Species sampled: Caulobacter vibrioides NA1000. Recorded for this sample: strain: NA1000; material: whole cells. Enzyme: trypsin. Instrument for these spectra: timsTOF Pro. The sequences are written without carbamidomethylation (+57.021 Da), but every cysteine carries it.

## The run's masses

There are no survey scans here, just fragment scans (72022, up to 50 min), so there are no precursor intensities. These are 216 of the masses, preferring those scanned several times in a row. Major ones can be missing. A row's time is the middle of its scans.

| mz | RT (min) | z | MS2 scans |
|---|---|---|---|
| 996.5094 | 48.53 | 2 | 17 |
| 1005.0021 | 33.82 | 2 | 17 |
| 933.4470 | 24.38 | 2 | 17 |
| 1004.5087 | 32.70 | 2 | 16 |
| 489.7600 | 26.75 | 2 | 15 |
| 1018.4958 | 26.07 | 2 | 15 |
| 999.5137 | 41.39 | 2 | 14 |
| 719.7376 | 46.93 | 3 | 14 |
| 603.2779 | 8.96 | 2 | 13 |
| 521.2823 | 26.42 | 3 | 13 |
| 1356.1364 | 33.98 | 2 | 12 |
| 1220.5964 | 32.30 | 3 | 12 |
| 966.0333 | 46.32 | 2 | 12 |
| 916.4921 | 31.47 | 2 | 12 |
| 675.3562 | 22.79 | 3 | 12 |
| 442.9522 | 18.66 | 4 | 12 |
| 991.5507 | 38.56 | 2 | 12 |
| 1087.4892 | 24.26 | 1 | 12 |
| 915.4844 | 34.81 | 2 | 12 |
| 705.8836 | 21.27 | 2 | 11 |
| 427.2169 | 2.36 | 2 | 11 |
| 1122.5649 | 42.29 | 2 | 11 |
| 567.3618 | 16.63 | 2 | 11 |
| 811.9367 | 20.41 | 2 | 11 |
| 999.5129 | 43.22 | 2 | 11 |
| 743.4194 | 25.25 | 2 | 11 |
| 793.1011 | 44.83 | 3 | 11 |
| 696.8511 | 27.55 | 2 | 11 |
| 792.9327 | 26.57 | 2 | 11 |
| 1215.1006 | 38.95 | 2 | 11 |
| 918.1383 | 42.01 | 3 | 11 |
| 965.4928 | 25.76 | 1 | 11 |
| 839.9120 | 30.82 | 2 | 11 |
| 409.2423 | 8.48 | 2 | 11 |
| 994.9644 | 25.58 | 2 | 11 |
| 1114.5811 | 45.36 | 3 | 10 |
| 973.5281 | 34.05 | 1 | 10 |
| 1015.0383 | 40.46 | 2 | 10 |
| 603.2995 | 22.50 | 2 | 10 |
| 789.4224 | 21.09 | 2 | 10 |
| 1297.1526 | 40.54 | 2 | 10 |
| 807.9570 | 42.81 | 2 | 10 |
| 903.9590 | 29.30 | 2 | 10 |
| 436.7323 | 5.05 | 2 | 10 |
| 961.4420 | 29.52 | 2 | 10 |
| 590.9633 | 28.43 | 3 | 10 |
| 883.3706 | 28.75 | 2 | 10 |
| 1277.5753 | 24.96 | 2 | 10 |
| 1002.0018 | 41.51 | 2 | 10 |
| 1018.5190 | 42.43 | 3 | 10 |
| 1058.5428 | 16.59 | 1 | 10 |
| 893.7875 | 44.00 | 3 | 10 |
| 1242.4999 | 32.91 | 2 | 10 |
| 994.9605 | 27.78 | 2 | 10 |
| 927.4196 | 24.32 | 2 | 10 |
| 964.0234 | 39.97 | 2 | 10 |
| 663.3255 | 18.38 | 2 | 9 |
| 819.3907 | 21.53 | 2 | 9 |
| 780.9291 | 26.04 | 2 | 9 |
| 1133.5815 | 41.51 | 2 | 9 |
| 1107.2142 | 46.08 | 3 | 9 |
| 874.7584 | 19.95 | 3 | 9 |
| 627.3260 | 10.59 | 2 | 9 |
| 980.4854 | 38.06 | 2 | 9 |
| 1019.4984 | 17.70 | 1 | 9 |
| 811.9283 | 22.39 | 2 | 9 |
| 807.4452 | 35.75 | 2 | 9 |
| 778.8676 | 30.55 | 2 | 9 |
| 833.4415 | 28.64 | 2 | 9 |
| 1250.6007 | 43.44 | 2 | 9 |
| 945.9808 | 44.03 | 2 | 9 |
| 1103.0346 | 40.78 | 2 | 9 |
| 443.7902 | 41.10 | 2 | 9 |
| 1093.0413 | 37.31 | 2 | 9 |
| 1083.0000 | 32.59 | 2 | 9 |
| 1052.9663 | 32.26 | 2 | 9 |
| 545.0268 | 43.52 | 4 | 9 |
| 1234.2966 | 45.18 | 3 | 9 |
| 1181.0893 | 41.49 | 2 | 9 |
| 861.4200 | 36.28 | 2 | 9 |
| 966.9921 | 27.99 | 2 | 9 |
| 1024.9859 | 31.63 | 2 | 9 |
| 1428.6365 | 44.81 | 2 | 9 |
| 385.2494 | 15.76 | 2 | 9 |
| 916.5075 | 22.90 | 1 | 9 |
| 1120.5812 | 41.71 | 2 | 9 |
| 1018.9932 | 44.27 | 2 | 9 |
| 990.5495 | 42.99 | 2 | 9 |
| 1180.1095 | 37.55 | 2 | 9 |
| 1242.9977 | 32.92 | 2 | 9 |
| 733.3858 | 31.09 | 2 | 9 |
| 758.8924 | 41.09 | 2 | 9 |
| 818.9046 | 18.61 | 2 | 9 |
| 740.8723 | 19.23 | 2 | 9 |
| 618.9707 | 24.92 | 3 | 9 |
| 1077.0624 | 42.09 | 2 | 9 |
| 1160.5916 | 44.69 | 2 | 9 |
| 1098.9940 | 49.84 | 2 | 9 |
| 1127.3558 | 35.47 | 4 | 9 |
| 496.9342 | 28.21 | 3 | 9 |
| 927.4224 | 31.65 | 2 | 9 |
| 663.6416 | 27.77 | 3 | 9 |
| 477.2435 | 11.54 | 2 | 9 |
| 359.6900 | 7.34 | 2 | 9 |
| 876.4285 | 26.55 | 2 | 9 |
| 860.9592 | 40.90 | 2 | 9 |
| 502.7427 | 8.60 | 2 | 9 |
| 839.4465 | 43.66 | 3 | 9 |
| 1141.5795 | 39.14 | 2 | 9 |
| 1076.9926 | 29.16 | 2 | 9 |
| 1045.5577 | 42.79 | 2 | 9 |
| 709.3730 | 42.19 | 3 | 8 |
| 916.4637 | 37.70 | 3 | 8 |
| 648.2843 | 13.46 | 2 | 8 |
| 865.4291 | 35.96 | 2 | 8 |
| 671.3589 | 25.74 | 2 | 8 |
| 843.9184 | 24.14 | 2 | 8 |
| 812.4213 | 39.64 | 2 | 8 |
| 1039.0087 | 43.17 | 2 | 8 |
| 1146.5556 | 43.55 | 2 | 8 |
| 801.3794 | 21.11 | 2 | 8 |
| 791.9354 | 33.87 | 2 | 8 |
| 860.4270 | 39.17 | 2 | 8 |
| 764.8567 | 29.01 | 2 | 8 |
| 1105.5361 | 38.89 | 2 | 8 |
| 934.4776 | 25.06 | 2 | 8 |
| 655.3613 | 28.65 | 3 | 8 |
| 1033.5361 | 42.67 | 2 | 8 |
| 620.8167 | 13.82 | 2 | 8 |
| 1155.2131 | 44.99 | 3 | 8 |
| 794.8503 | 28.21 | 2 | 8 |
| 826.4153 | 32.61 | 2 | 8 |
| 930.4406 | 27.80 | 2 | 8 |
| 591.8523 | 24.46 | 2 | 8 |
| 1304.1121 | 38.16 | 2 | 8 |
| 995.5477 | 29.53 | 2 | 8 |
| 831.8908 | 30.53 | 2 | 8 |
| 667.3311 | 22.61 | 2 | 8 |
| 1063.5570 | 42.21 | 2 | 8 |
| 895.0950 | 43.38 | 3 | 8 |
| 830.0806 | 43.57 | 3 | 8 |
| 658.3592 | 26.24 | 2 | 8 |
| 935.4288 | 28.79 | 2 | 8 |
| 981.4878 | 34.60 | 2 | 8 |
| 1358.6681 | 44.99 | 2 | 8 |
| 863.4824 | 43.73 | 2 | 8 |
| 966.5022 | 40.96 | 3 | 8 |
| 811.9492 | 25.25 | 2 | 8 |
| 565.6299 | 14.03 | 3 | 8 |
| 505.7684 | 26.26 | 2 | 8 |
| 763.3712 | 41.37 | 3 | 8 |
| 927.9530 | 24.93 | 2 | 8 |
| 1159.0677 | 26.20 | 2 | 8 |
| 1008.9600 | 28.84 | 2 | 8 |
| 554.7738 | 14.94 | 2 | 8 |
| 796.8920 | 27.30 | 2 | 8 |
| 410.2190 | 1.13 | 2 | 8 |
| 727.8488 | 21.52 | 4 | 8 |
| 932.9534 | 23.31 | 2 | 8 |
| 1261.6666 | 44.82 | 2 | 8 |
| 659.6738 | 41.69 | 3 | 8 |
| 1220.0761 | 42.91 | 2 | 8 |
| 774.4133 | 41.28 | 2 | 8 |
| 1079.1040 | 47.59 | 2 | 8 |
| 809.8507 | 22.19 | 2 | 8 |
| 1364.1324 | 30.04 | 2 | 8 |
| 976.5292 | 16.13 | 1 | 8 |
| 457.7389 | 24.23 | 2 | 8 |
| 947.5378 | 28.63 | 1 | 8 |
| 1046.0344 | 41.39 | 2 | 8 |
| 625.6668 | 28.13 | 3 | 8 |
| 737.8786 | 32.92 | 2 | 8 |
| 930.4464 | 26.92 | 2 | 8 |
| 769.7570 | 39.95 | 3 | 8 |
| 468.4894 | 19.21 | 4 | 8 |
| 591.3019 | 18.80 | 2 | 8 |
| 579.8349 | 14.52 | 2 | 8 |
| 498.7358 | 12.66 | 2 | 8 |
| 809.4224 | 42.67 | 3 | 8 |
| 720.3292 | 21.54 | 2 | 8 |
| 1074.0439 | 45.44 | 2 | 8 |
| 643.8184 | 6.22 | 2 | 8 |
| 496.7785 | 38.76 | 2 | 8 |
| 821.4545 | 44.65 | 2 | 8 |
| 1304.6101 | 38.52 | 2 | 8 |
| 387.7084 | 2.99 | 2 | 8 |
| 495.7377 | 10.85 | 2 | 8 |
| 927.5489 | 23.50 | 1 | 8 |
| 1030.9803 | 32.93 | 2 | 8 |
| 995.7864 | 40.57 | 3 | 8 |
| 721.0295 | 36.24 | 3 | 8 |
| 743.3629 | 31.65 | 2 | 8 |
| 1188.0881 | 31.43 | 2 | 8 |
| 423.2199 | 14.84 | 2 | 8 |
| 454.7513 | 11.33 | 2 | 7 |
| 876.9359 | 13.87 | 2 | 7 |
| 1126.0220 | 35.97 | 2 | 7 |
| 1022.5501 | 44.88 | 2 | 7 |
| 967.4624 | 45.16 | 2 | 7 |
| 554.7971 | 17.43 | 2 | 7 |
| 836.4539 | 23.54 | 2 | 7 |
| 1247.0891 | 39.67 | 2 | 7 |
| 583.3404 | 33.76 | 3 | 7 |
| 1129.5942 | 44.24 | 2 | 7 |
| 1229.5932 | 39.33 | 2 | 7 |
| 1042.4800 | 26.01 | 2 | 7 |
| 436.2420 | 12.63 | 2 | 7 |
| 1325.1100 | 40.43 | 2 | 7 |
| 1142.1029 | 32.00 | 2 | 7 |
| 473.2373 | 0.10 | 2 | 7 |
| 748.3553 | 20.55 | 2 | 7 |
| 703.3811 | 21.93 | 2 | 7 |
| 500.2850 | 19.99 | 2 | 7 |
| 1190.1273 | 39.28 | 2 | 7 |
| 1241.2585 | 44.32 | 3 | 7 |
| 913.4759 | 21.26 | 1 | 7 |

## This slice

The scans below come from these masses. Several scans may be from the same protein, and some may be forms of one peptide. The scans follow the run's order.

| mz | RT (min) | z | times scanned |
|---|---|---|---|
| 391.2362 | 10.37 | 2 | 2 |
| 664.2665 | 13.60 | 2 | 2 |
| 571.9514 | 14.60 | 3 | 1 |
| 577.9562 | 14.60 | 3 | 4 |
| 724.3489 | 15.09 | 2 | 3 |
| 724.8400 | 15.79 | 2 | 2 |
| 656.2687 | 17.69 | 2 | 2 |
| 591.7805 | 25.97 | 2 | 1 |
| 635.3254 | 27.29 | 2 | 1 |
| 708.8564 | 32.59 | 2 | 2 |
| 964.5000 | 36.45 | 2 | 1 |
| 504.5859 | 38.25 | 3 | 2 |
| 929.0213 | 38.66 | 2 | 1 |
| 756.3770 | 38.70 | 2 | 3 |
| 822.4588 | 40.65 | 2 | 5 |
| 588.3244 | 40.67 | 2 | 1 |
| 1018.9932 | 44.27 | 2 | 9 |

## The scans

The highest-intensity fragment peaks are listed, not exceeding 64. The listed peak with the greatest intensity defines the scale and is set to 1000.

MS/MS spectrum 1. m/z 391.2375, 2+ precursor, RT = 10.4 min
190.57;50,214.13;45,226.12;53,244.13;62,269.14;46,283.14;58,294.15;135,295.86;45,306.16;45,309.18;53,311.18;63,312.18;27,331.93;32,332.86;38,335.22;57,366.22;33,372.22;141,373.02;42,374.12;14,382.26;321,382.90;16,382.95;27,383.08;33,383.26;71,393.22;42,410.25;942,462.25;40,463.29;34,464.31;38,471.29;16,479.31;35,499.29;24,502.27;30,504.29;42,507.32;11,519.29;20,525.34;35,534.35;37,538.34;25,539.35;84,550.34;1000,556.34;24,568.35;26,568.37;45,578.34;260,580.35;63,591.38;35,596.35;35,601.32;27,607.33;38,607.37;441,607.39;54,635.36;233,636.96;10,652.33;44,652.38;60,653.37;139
Assignment: GRPVPAGK (99%)
From: Protoheme IX farnesyltransferase (ctaB, Q9A301)
Annotated peaks: 550.34 (a6) | 410.25 (b4) | 607.37 (a7) | 578.34 (b6) | 635.36 (b7) | 372.22 (y4) | 294.15 (b3-NH3) | 311.18 (b3) | 226.12 (int PAG) | 309.18 (b7-H2O(2+)) | 214.13 (b2) | 393.22 (b4-NH3) | 568.35 (y6) | 471.29 (y5)

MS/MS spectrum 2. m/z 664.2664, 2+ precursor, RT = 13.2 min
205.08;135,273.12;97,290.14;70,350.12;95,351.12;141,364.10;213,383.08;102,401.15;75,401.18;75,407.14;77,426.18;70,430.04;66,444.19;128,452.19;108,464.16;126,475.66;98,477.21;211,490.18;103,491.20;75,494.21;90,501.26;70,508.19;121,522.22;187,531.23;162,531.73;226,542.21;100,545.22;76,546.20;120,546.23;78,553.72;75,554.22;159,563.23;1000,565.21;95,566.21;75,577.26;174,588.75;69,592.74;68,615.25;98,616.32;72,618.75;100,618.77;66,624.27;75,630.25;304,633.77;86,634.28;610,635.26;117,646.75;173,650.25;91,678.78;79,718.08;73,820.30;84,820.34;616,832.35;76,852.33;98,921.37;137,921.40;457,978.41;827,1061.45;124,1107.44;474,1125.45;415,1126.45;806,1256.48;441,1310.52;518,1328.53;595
Assignment: AMM(+15.99)GTGEGTGEDR (99%)
From: Cell division protein FtsZ (ftsZ, B8H080)
Annotated peaks: 563.23 (y11(2+)) | 978.41 (y10) | 820.34 (y8) | 634.28 (y6) | 1107.44 (y11-H2O) | 921.40 (y9) | 1256.48 (y12) | 1125.45 (y11) | 577.26 (y5) | 531.23 (y11-CH4SO(2+)) | 554.22 (y11-H2O(2+)) | 1061.45 (y11-CH4SO) | 508.19 (b5) | 452.19 (y9-H2O(2+)) | 490.18 (b5-H2O) | 852.33 (b9) | 273.12 (y2-NH3) | 350.12 (b3) | 565.21 (b6) | 407.14 (b4) | 401.18 (y3-H2O) | 290.14 (y2)

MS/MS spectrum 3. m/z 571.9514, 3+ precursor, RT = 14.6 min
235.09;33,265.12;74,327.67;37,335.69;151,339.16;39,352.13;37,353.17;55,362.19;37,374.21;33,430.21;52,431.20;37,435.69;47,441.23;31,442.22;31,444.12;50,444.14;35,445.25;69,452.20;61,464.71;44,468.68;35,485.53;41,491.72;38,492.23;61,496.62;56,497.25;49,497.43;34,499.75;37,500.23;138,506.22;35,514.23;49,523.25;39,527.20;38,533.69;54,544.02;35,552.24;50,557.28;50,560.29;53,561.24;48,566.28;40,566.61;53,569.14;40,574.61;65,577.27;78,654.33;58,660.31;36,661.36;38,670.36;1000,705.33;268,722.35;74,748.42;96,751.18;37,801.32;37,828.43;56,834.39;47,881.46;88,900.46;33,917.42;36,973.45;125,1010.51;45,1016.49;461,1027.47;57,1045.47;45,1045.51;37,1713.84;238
Assignment: QRYEQQAS(-18.01)APQAQAR (55%)
From: Cell division protein FtsZ (ftsZ, B8H080), if the peptide is right
Annotated peaks: 670.36 (y6) | 705.33 (b5) | 1713.84 (p) | 335.69 (y6(2+)) | 973.45 (b8) | 881.46 (y9) | 577.27 (b4) | 445.25 (y4) | 1027.47 (b9-NH3) | 353.17 (b5(2+)) | 560.29 (y11-H2O(2+)) | 566.61 (p-NH3(3+) iso1) | 514.23 (b9-NH3(2+)) | 566.28 (p-NH3(3+)) | 431.20 (b3-NH3) | 374.21 (y3) | 441.23 (y9(2+))

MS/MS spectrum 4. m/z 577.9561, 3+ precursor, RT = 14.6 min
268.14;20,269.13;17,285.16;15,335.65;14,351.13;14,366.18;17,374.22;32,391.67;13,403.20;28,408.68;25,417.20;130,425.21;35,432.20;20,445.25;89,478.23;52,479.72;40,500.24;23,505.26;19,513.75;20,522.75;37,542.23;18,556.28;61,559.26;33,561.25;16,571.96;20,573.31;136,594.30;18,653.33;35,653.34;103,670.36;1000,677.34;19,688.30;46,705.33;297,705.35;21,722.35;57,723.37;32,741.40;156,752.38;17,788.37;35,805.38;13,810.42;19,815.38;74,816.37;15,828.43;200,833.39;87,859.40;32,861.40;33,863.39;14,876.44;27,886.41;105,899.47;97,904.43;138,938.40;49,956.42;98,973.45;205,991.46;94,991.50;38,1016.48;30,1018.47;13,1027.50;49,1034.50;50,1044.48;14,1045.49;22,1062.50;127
Assignment: QRYEQQASAPQAQAR (99%)
From: Cell division protein FtsZ (ftsZ, B8H080)
Annotated peaks: 670.36 (y6) | 705.33 (b5) | 973.45 (b8-H2O) | 828.43 (y8) | 741.40 (y7) | 904.43 (b7) | 573.31 (y5) | 417.20 (b6(2+)) | 1062.50 (b9) | 886.41 (b7-H2O) | 653.34 (y6-NH3) | 899.47 (y9) | 991.46 (b8) | 445.25 (y4) | 833.39 (b6) | 815.38 (b6-H2O) | 556.28 (y5-NH3) | 1034.50 (a9) | 688.30 (b5-NH3) | 522.75 (b9-H2O(2+)) | 425.21 (int PQAQ) | 559.26 (b4-H2O) | 374.22 (y3) | 876.44 (a7) | 408.68 (b6-NH3(2+)) | 1045.49 (b9-NH3) | 268.14 (b2-NH3) | 571.96 (p-H2O(3+)) | 810.42 (y8-H2O) | 505.26 (y10-H2O(2+)) | 285.16 (b2) | 816.37 (b6-NH3) | 1044.48 (b9-H2O)

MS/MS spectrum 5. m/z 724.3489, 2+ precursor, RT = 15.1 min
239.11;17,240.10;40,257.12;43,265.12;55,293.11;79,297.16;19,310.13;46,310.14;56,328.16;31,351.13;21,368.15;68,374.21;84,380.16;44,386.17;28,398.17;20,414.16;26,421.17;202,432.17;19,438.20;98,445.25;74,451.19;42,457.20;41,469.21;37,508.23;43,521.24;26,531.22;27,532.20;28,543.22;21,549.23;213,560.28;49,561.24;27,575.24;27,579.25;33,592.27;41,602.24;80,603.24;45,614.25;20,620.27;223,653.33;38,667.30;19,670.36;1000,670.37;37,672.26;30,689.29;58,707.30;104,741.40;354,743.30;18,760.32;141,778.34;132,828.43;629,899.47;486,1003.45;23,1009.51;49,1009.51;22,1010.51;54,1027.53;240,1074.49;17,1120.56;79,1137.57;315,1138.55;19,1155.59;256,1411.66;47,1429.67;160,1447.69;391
Compared with scan 4, the neutral mass is about 284.16 Da lighter. Shared peaks include scan 4's y3, y4, y6, y7, y8 and y9. Shifted by that mass: that scan's b5 to 421.17 (b3 here), b6 to 549.23 (b4 here), b7 to 620.27 (b5 here), b8 to 707.30 (b6 here), b9 to 778.34 (b7 here).
Assignment: YEQQASAPQAQAR (99%)
From: Cell division protein FtsZ (ftsZ, B8H080)
Annotated peaks: 670.36 (y6) | 828.43 (y8) | 899.47 (y9) | 1447.69 (p) | 741.40 (y7) | 1137.57 (y11-H2O) | 1155.59 (y11) | 1027.53 (y10) | 620.27 (b5) | 549.23 (b4) | 421.17 (b3) | 760.32 (b7-H2O) | 778.34 (b7) | 707.30 (b6) | 374.21 (y3) | 293.11 (b2) | 445.25 (y4) | 368.15 (int EQQ-H2O) | 689.29 (b6-H2O) | 265.12 (a2) | 1010.51 (y10-NH3) | 603.24 (b5-NH3) | 257.12 (int QQ) | 457.20 (int EQQA) | 592.27 (a5) | 653.33 (y6-NH3) | 328.16 (int QQA) | 386.17 (int EQQ) | 532.20 (b4-NH3) | 531.22 (b4-H2O) | 521.24 (a4) | 1003.45 (b9) | 1009.51 (y10-H2O) | 297.16 (int APQ) | 1138.55 (y11-NH3) | 1074.49 (b10)

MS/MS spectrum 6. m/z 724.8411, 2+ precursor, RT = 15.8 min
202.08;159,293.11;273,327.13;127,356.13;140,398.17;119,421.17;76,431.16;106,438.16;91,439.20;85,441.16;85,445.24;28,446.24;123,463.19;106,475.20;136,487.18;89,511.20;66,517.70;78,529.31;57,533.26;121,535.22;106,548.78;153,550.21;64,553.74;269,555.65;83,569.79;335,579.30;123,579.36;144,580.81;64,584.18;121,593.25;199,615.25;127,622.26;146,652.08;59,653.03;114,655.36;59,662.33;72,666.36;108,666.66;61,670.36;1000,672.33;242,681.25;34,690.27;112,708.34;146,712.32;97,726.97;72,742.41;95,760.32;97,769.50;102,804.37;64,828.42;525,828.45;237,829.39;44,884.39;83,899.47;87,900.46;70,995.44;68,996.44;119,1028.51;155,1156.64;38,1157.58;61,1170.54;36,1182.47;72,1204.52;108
Assignment: YEQQ(+0.98)ASAPQAQAR (40%)
From: Cell division protein FtsZ (ftsZ, B8H080), if the peptide is right
Annotated peaks: 670.36 (y6) | 569.79 (y11-H2O(2+)) | 1028.51 (y10) | 690.27 (b6-H2O) | 899.47 (y9) | 421.17 (b3) | 550.21 (b4)

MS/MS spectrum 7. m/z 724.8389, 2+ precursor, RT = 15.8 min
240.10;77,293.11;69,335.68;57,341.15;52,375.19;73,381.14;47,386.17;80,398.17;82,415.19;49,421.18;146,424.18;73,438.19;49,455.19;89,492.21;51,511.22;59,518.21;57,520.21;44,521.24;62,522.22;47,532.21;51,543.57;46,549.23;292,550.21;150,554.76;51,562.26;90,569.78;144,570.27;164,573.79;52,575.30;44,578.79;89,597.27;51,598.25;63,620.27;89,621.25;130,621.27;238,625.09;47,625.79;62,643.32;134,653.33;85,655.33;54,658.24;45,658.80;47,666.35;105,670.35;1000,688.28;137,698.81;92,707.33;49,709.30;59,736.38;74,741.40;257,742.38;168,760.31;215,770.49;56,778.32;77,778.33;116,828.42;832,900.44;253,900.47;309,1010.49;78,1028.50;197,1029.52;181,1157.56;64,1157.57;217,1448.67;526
Assignment: YEQQ(+0.98)ASAPQAQAR (40%)
From: Cell division protein FtsZ (ftsZ, B8H080), if the peptide is right
Annotated peaks: 670.35 (y6) | 828.42 (y8) | 1448.67 (p) | 741.40 (y7) | 1028.50 (y10) | 570.27 (y11-NH3(2+)) | 550.21 (b4) | 421.18 (b3) | 569.78 (y11-H2O(2+)) | 643.32 (y12(2+)) | 621.25 (b5) | 578.79 (y11(2+)) | 653.33 (y6-NH3) | 1010.49 (y10-H2O) | 293.11 (b2) | 335.68 (y6(2+)) | 532.21 (b4-H2O) | 522.22 (a4)

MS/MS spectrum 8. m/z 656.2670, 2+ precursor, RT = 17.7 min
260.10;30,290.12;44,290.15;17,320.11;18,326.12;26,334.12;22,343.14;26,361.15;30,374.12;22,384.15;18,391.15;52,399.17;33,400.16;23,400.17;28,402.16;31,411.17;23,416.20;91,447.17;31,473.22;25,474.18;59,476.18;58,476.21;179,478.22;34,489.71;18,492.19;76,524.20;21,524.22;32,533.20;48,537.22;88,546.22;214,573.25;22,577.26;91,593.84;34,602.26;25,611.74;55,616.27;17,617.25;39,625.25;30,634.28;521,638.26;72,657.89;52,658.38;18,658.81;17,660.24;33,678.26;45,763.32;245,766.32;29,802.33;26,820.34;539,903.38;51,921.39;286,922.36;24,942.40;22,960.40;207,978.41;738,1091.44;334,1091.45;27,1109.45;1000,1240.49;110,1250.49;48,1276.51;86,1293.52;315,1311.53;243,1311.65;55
Against scan 2, the neutral mass is about 16.00 Da lighter. Shared peaks include that scan's y2, y5, y6, y8, y9 and y10. Moved by the same mass: that scan's b3 to 334.12, b4 to 391.15, b5 to 492.19, y11 to 1109.45, y12 to 1240.49.
Assignment: AMMGTGEGTGEDR (99%)
From: Cell division protein FtsZ (ftsZ, B8H080)
Annotated peaks: 1109.45 (y11) | 978.41 (y10) | 820.34 (y8) | 634.28 (y6) | 1091.44 (y11-H2O) | 921.39 (y9) | 763.32 (y7) | 1311.53 (p) | 546.22 (y11-H2O(2+)) | 960.40 (y10-H2O) | 476.21 (y4) | 1240.49 (y12) | 577.26 (y5) | 492.19 (b5) | 474.18 (b5-H2O) | 611.74 (y12-H2O(2+)) | 391.15 (b4) | 903.38 (y9-H2O) | 678.26 (b7) | 290.12 (int MGT) | 617.25 (y6-NH3) | 660.24 (b7-H2O) | 402.16 (y3-NH3) | 802.33 (y8-H2O) | 334.12 (b3) | 489.71 (y10(2+)) | 290.15 (y2) | 616.27 (y6-H2O)

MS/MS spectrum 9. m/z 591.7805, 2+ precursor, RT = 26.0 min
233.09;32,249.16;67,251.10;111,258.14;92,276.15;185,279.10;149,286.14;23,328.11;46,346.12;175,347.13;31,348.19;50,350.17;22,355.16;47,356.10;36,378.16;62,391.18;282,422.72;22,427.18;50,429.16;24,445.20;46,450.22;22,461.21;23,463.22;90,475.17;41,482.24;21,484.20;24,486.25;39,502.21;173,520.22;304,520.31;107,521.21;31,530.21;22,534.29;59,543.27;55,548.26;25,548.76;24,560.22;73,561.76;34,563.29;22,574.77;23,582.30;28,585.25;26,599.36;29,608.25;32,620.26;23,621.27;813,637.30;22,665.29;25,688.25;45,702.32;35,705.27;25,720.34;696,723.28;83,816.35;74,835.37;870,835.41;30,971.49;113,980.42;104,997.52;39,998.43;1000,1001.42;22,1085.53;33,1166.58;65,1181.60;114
Assignment: ALYDVTEDEK (99%)
From: Protoheme IX farnesyltransferase (ctaB, Q9A301)
Annotated peaks: 998.43 (y8) | 835.37 (y7) | 621.27 (y5) | 720.34 (y6) | 520.22 (y4) | 391.18 (y3) | 276.15 (y2) | 346.12 (int TED) | 502.21 (y4-H2O) | 279.10 (int YD) | 251.10 (int YD-CO) | 980.42 (y8-H2O) | 258.14 (y2-H2O) | 463.22 (b4) | 378.16 (int YDV) | 348.19 (b3) | 445.20 (int DVTE) | 328.11 (int TED-H2O) | 475.17 (int TEDE) | 702.32 (y6-H2O)

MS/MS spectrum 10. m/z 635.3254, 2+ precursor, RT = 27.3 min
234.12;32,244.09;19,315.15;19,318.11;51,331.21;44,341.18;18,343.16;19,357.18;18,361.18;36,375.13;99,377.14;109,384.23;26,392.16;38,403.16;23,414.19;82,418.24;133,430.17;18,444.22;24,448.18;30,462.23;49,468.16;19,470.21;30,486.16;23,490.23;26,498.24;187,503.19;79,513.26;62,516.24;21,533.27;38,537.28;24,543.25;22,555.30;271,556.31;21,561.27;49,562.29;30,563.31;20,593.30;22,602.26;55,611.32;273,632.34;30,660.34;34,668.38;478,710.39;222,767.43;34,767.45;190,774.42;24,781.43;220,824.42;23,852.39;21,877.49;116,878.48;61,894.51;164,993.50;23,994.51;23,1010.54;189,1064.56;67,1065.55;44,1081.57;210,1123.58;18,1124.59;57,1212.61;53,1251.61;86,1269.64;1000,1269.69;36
Assignment: GMADQVLHSGVR (90%)
From: Cell division protein FtsZ (ftsZ, B8H080)
Annotated peaks: 1269.64 (p) | 668.38 (y6) | 555.30 (y5) | 1081.57 (y10) | 767.45 (y7) | 1010.54 (y9) | 418.24 (y4) | 877.49 (y8-H2O) | 375.13 (b4) | 414.19 (int ADQV) | 503.19 (b5) | 1064.56 (y10-NH3) | 878.48 (y8-NH3) | 602.26 (b6) | 1212.61 (y11) | 318.11 (int MAD) | 331.21 (y3) | 490.23 (b10-NH3(2+)) | 384.23 (y7(2+)) | 537.28 (y5-H2O) | 994.51 (y9-NH3 iso1) | 486.16 (b5-NH3) | 993.50 (y9-NH3) | 852.39 (b8)

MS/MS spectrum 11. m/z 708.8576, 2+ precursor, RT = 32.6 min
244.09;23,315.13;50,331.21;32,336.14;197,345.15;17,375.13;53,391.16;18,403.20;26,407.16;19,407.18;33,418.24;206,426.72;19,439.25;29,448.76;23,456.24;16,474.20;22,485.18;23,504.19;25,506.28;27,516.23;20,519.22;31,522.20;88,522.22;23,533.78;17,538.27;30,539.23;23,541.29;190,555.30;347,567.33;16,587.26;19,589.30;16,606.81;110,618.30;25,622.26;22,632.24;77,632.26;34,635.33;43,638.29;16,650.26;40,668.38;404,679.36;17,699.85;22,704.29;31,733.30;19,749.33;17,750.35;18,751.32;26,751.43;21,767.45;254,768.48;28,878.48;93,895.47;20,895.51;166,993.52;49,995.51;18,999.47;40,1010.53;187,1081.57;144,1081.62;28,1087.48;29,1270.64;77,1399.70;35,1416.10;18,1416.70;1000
Relative to scan 10, the neutral mass is about 147.06 Da heavier. Shared peaks include that scan's y3, y4, y5, y6, y7, y9 and y10. Moved by the same mass: scan 10's b4 to 522.20 (b5 here), b5 to 650.26 (b6 here), b6 to 749.33 (b7 here).
Assignment: FGMADQVLHSGVR (99%)
From: Cell division protein FtsZ (ftsZ, B8H080)
Annotated peaks: 1416.70 (p) | 668.38 (y6) | 555.30 (y5) | 767.45 (y7) | 418.24 (y4) | 336.14 (b3) | 541.29 (y10(2+)) | 1010.53 (y9) | 895.51 (y8) | 1081.57 (y10) | 606.81 (y11(2+)) | 878.48 (y8-NH3) | 522.20 (b5) | 375.13 (int GMAD) | 315.13 (int ADQ) | 993.52 (y9-NH3) | 635.33 (y12(2+)) | 650.26 (b6) | 999.47 (b9) | 632.26 (b6-H2O) | 407.18 (b4) | 331.21 (y3) | 538.27 (y5-NH3) | 439.25 (y8-H2O(2+)) | 504.19 (b5-H2O) | 244.09 (int DQ) | 699.85 (p-H2O(2+)) | 749.33 (b7)

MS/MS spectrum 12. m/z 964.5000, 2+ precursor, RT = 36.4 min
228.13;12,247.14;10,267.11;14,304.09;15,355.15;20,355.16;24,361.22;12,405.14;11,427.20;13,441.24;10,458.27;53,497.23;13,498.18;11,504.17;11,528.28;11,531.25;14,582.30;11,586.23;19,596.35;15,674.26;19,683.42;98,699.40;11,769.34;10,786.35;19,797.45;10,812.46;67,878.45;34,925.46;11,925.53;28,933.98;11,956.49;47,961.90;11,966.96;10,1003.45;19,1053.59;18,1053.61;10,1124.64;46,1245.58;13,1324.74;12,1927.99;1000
Assignment: ATGMDGASIAQIEPKPVSR (99%)
From: Cell division protein FtsZ (ftsZ, B8H080)
Annotated peaks: 1927.99 (p) | 683.42 (y6) | 812.46 (y7) | 458.27 (y4) | 1124.64 (y10) | 878.45 (y17(2+)) | 925.53 (y8) | 786.35 (b9-H2O) | 586.23 (b7-H2O) | 1003.45 (b11) | 1245.58 (b13) | 1324.74 (y12) | 361.22 (y3) | 1053.61 (y9) | 441.24 (y4-NH3)

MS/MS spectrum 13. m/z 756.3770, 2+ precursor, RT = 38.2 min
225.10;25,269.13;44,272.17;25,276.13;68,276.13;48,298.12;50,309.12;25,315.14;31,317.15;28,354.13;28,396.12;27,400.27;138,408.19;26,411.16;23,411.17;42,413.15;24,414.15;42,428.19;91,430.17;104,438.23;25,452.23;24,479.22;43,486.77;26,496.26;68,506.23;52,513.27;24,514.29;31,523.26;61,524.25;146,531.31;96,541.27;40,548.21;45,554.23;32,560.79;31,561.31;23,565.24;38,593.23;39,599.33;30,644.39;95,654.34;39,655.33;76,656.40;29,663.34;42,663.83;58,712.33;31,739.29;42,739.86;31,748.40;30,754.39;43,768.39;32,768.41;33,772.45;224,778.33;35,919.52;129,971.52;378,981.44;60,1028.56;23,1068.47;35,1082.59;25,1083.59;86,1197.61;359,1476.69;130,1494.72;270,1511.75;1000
Assignment: WQDYFQLMKPR (99%)
From: Protoheme IX farnesyltransferase (ctaB, Q9A301)
Annotated peaks: 1511.75 (p) | 1197.61 (y9) | 772.45 (y6) | 400.27 (y3) | 919.52 (y7) | 430.17 (b3) | 531.31 (y4) | 644.39 (y5) | 981.44 (b7) | 298.12 (b2-NH3) | 663.34 (y10(2+)) | 593.23 (b4) | 654.34 (y10-H2O(2+)) | 565.24 (a4) | 315.14 (b2) | 1082.59 (y8) | 272.17 (y2)
Apparently also in the isolation window: GANGGALPPDMSLLAK, charge 2, m/z 756.40; its peaks: 428.19 (b6) | 541.27 (b7) | 971.52 (y9) | 1068.47 (b12)

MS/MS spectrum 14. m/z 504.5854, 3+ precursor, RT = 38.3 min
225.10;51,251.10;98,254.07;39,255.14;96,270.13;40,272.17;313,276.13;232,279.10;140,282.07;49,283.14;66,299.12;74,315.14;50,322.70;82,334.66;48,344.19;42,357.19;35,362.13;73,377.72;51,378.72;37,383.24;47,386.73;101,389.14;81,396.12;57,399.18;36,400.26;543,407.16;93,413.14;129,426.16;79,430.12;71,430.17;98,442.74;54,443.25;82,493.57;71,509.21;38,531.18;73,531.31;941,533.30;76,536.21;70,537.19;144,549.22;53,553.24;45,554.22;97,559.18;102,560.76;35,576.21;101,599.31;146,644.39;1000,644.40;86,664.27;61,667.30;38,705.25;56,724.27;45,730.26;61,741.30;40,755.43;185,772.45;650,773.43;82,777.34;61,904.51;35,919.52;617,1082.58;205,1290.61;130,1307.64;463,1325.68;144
The same neutral mass as scan 13, in a different charge state and at about the same time. Recurring here: that scan's b3, y2, y3, y4, y5, y6, y7 and y8.
Assignment: WQDYFQLMKPR (99%)
From: Protoheme IX farnesyltransferase (ctaB, Q9A301)
Annotated peaks: 644.39 (y5) | 531.31 (y4) | 772.45 (y6) | 919.52 (y7) | 400.26 (y3) | 1307.64 (y10-H2O) | 272.17 (y2) | 276.13 (int FQ) | 1082.58 (y8) | 755.43 (y6-NH3) | 599.31 (y9(2+)) | 1325.68 (y10) | 279.10 (int DY) | 413.14 (b3-NH3) | 576.21 (b4-NH3) | 386.73 (y6(2+)) | 251.10 (int DY-CO) | 430.17 (b3) | 255.14 (y2-NH3) | 407.16 (int QDY) | 322.70 (y5(2+)) | 426.16 (int DYF) | 383.24 (y3-NH3)

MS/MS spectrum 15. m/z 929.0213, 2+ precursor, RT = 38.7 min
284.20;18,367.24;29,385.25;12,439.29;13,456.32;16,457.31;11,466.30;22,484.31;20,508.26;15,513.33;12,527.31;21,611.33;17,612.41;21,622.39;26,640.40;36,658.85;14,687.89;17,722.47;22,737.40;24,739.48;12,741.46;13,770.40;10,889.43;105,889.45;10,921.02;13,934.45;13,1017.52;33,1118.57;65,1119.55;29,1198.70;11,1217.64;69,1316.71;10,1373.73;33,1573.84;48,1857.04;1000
Assignment: GILTVGVVTKPFHFEGR (99%)
From: Cell division protein FtsZ (ftsZ, B8H080)
Annotated peaks: 1857.04 (p) | 889.43 (y7) | 1217.64 (y10) | 1118.57 (y9) | 1573.84 (y14) | 640.40 (b7) | 1017.52 (y8) | 1373.73 (y12) | 367.24 (b4-H2O) | 622.39 (b7-H2O) | 466.30 (b5-H2O) | 612.41 (a7) | 484.31 (b5) | 284.20 (b3) | 456.32 (a5) | 508.26 (y4) | 658.85 (y11(2+)) | 385.25 (b4) | 739.48 (b8) | 1316.71 (y11)

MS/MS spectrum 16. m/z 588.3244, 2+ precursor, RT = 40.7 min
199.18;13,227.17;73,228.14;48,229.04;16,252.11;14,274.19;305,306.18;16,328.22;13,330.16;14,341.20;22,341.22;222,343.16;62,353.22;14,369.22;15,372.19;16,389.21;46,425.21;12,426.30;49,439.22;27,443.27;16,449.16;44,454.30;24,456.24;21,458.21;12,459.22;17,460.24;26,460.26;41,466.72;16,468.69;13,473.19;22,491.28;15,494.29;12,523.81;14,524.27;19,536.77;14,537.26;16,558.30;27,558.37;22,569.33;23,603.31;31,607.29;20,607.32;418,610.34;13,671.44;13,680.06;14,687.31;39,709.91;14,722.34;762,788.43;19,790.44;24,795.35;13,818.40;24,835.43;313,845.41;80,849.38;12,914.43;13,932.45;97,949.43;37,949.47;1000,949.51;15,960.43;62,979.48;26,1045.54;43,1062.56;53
Assignment: LINLDFADVR (99%)
From: Cell division protein FtsZ (ftsZ, B8H080)
Annotated peaks: 949.47 (y8) | 722.34 (y6) | 607.32 (y5) | 835.43 (y7) | 274.19 (y2) | 341.22 (b3) | 932.45 (y8-NH3) | 227.17 (b2) | 343.16 (int NLD) | 1062.56 (y9) | 426.30 (a4) | 228.14 (int IN) | 389.21 (y3) | 449.16 (int DFAD) | 460.26 (y4) | 454.30 (b4) | 818.40 (y7-NH3) | 569.33 (b5) | 456.24 (int INLD) | 372.19 (y3-NH3) | 466.72 (y8-NH3(2+)) | 199.18 (a2)

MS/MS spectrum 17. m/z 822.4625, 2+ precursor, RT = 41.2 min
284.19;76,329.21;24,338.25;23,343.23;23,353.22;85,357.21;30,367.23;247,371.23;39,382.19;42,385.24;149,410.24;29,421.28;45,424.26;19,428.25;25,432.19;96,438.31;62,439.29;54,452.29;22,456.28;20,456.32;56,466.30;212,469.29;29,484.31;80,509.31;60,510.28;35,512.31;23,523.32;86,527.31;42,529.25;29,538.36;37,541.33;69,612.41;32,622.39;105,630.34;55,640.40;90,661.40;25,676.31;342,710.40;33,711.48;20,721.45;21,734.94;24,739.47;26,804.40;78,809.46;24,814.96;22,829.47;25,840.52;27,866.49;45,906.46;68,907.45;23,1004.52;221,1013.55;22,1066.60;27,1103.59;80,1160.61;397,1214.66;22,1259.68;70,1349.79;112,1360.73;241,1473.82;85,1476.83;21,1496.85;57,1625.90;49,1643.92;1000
Relative to scan 15, the neutral mass is about 213.12 Da lighter. Shared peaks include scan 15's b3, b4, b5, b7 and b8. Moved by the same mass: scan 15's y7 to 676.31 (y5 here), y8 to 804.40 (y6 here), y10 to 1004.52 (y8 here), y11 to 1103.59 (y9 here), y12 to 1160.61 (y10 here).
Assignment: GILTVGVVTKPFHFE (99%)
From: Cell division protein FtsZ (ftsZ, B8H080)
Annotated peaks: 1643.92 (p) | 1160.61 (y10) | 676.31 (y5) | 367.23 (b4-H2O) | 1360.73 (y12) | 1004.52 (y8) | 466.30 (b5-H2O) | 385.24 (b4) | 1349.79 (b13) | 622.39 (b7-H2O) | 432.19 (y3) | 640.40 (b7) | 523.32 (b6-H2O) | 1473.82 (y13) | 484.31 (b5) | 1103.59 (y9) | 804.40 (y6) | 284.19 (b3) | 1259.68 (y11) | 541.33 (b6) | 1496.85 (b14) | 456.32 (a5) | 630.34 (y11(2+)) | 382.19 (int PFH) | 371.23 (int LTVG) | 510.28 (int KPFH) | 612.41 (a7) | 357.21 (int TVGV) | 529.25 (int PFHF) | 840.52 (b9) | 739.47 (b8) | 721.45 (b8-H2O) | 711.48 (a8)

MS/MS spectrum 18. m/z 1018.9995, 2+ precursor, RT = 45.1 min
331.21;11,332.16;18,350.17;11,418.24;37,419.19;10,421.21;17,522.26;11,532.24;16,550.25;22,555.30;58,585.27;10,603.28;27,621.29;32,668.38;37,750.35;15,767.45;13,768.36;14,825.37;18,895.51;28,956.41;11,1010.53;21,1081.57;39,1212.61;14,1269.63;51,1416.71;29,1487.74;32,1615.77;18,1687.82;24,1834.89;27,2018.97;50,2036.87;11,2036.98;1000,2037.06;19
Compared with scan 11, this peptide measures about 620.28 Da heavier. The peaks in common include that scan's y3, y4, y5, y6, y7, y8, y9 and y10. Moved by the same mass: that scan's b3 to 956.41 (b9 here).
Assignment: TTFAEAFGMADQVLHSGVR (99%)
From: Cell division protein FtsZ (ftsZ, B8H080)
Annotated peaks: 2036.98 (p) | 555.30 (y5) | 1269.63 (y12) | 1081.57 (y10) | 668.38 (y6) | 418.24 (y4) | 1487.74 (y14) | 621.29 (b6) | 1416.71 (y13) | 895.51 (y8) | 1834.89 (y17) | 603.28 (b6-H2O) | 1687.82 (y16) | 550.25 (b5) | 1010.53 (y9) | 825.37 (b8) | 332.16 (b3-H2O) | 421.21 (b4) | 532.24 (b5-H2O) | 750.35 (b7-H2O) | 1212.61 (y11) | 768.36 (b7) | 767.45 (y7) | 956.41 (b9) | 331.21 (y3) | 350.17 (b3) | 522.26 (a5) | 419.19 (int FAEA)

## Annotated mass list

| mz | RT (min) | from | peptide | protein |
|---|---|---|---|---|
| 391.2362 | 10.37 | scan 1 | GRPVPAGK | ctaB |
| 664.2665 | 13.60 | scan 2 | AMM(+15.99)GTGEGTGEDR | ftsZ |
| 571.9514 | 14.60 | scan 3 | QRYEQQAS(-18.01)APQAQAR (uncertain) | ftsZ, if the peptide is right |
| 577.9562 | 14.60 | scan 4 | QRYEQQASAPQAQAR | ftsZ |
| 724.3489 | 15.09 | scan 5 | YEQQASAPQAQAR | ftsZ |
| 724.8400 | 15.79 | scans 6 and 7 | YEQQ(+0.98)ASAPQAQAR (only a guess) | ftsZ, if the peptide is right |
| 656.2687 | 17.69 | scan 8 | AMMGTGEGTGEDR | ftsZ |
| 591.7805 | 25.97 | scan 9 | ALYDVTEDEK | ctaB |
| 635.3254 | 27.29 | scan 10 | GMADQVLHSGVR | ftsZ |
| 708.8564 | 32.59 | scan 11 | FGMADQVLHSGVR | ftsZ |
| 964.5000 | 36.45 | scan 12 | ATGMDGASIAQIEPKPVSR | ftsZ |
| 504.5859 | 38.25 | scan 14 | WQDYFQLMKPR | ctaB |
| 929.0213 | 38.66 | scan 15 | GILTVGVVTKPFHFEGR | ftsZ |
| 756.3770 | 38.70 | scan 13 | WQDYFQLMKPR | ctaB |
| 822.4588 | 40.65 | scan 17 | GILTVGVVTKPFHFE | ftsZ |
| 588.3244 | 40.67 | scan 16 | LINLDFADVR | ftsZ |
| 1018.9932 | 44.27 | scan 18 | TTFAEAFGMADQVLHSGVR | ftsZ |

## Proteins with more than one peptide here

- Scans 1, 9, 13 and 14: 3 peptides of Protoheme IX farnesyltransferase (ctaB, Q9A301). These scans cover residues 20-30, 89-96 and 284-293 of its 333 residues.
- Scans 2, 4, 5, 8, 10, 11, 12, 15, 16, 17 and 18: 10 peptides of Cell division protein FtsZ (ftsZ, B8H080). These scans cover residues 128-144, 180-198, 209-218, 227-239, 316-334 and 460-474 of its 508 residues. Scans 3, 6 and 7 may belong here too.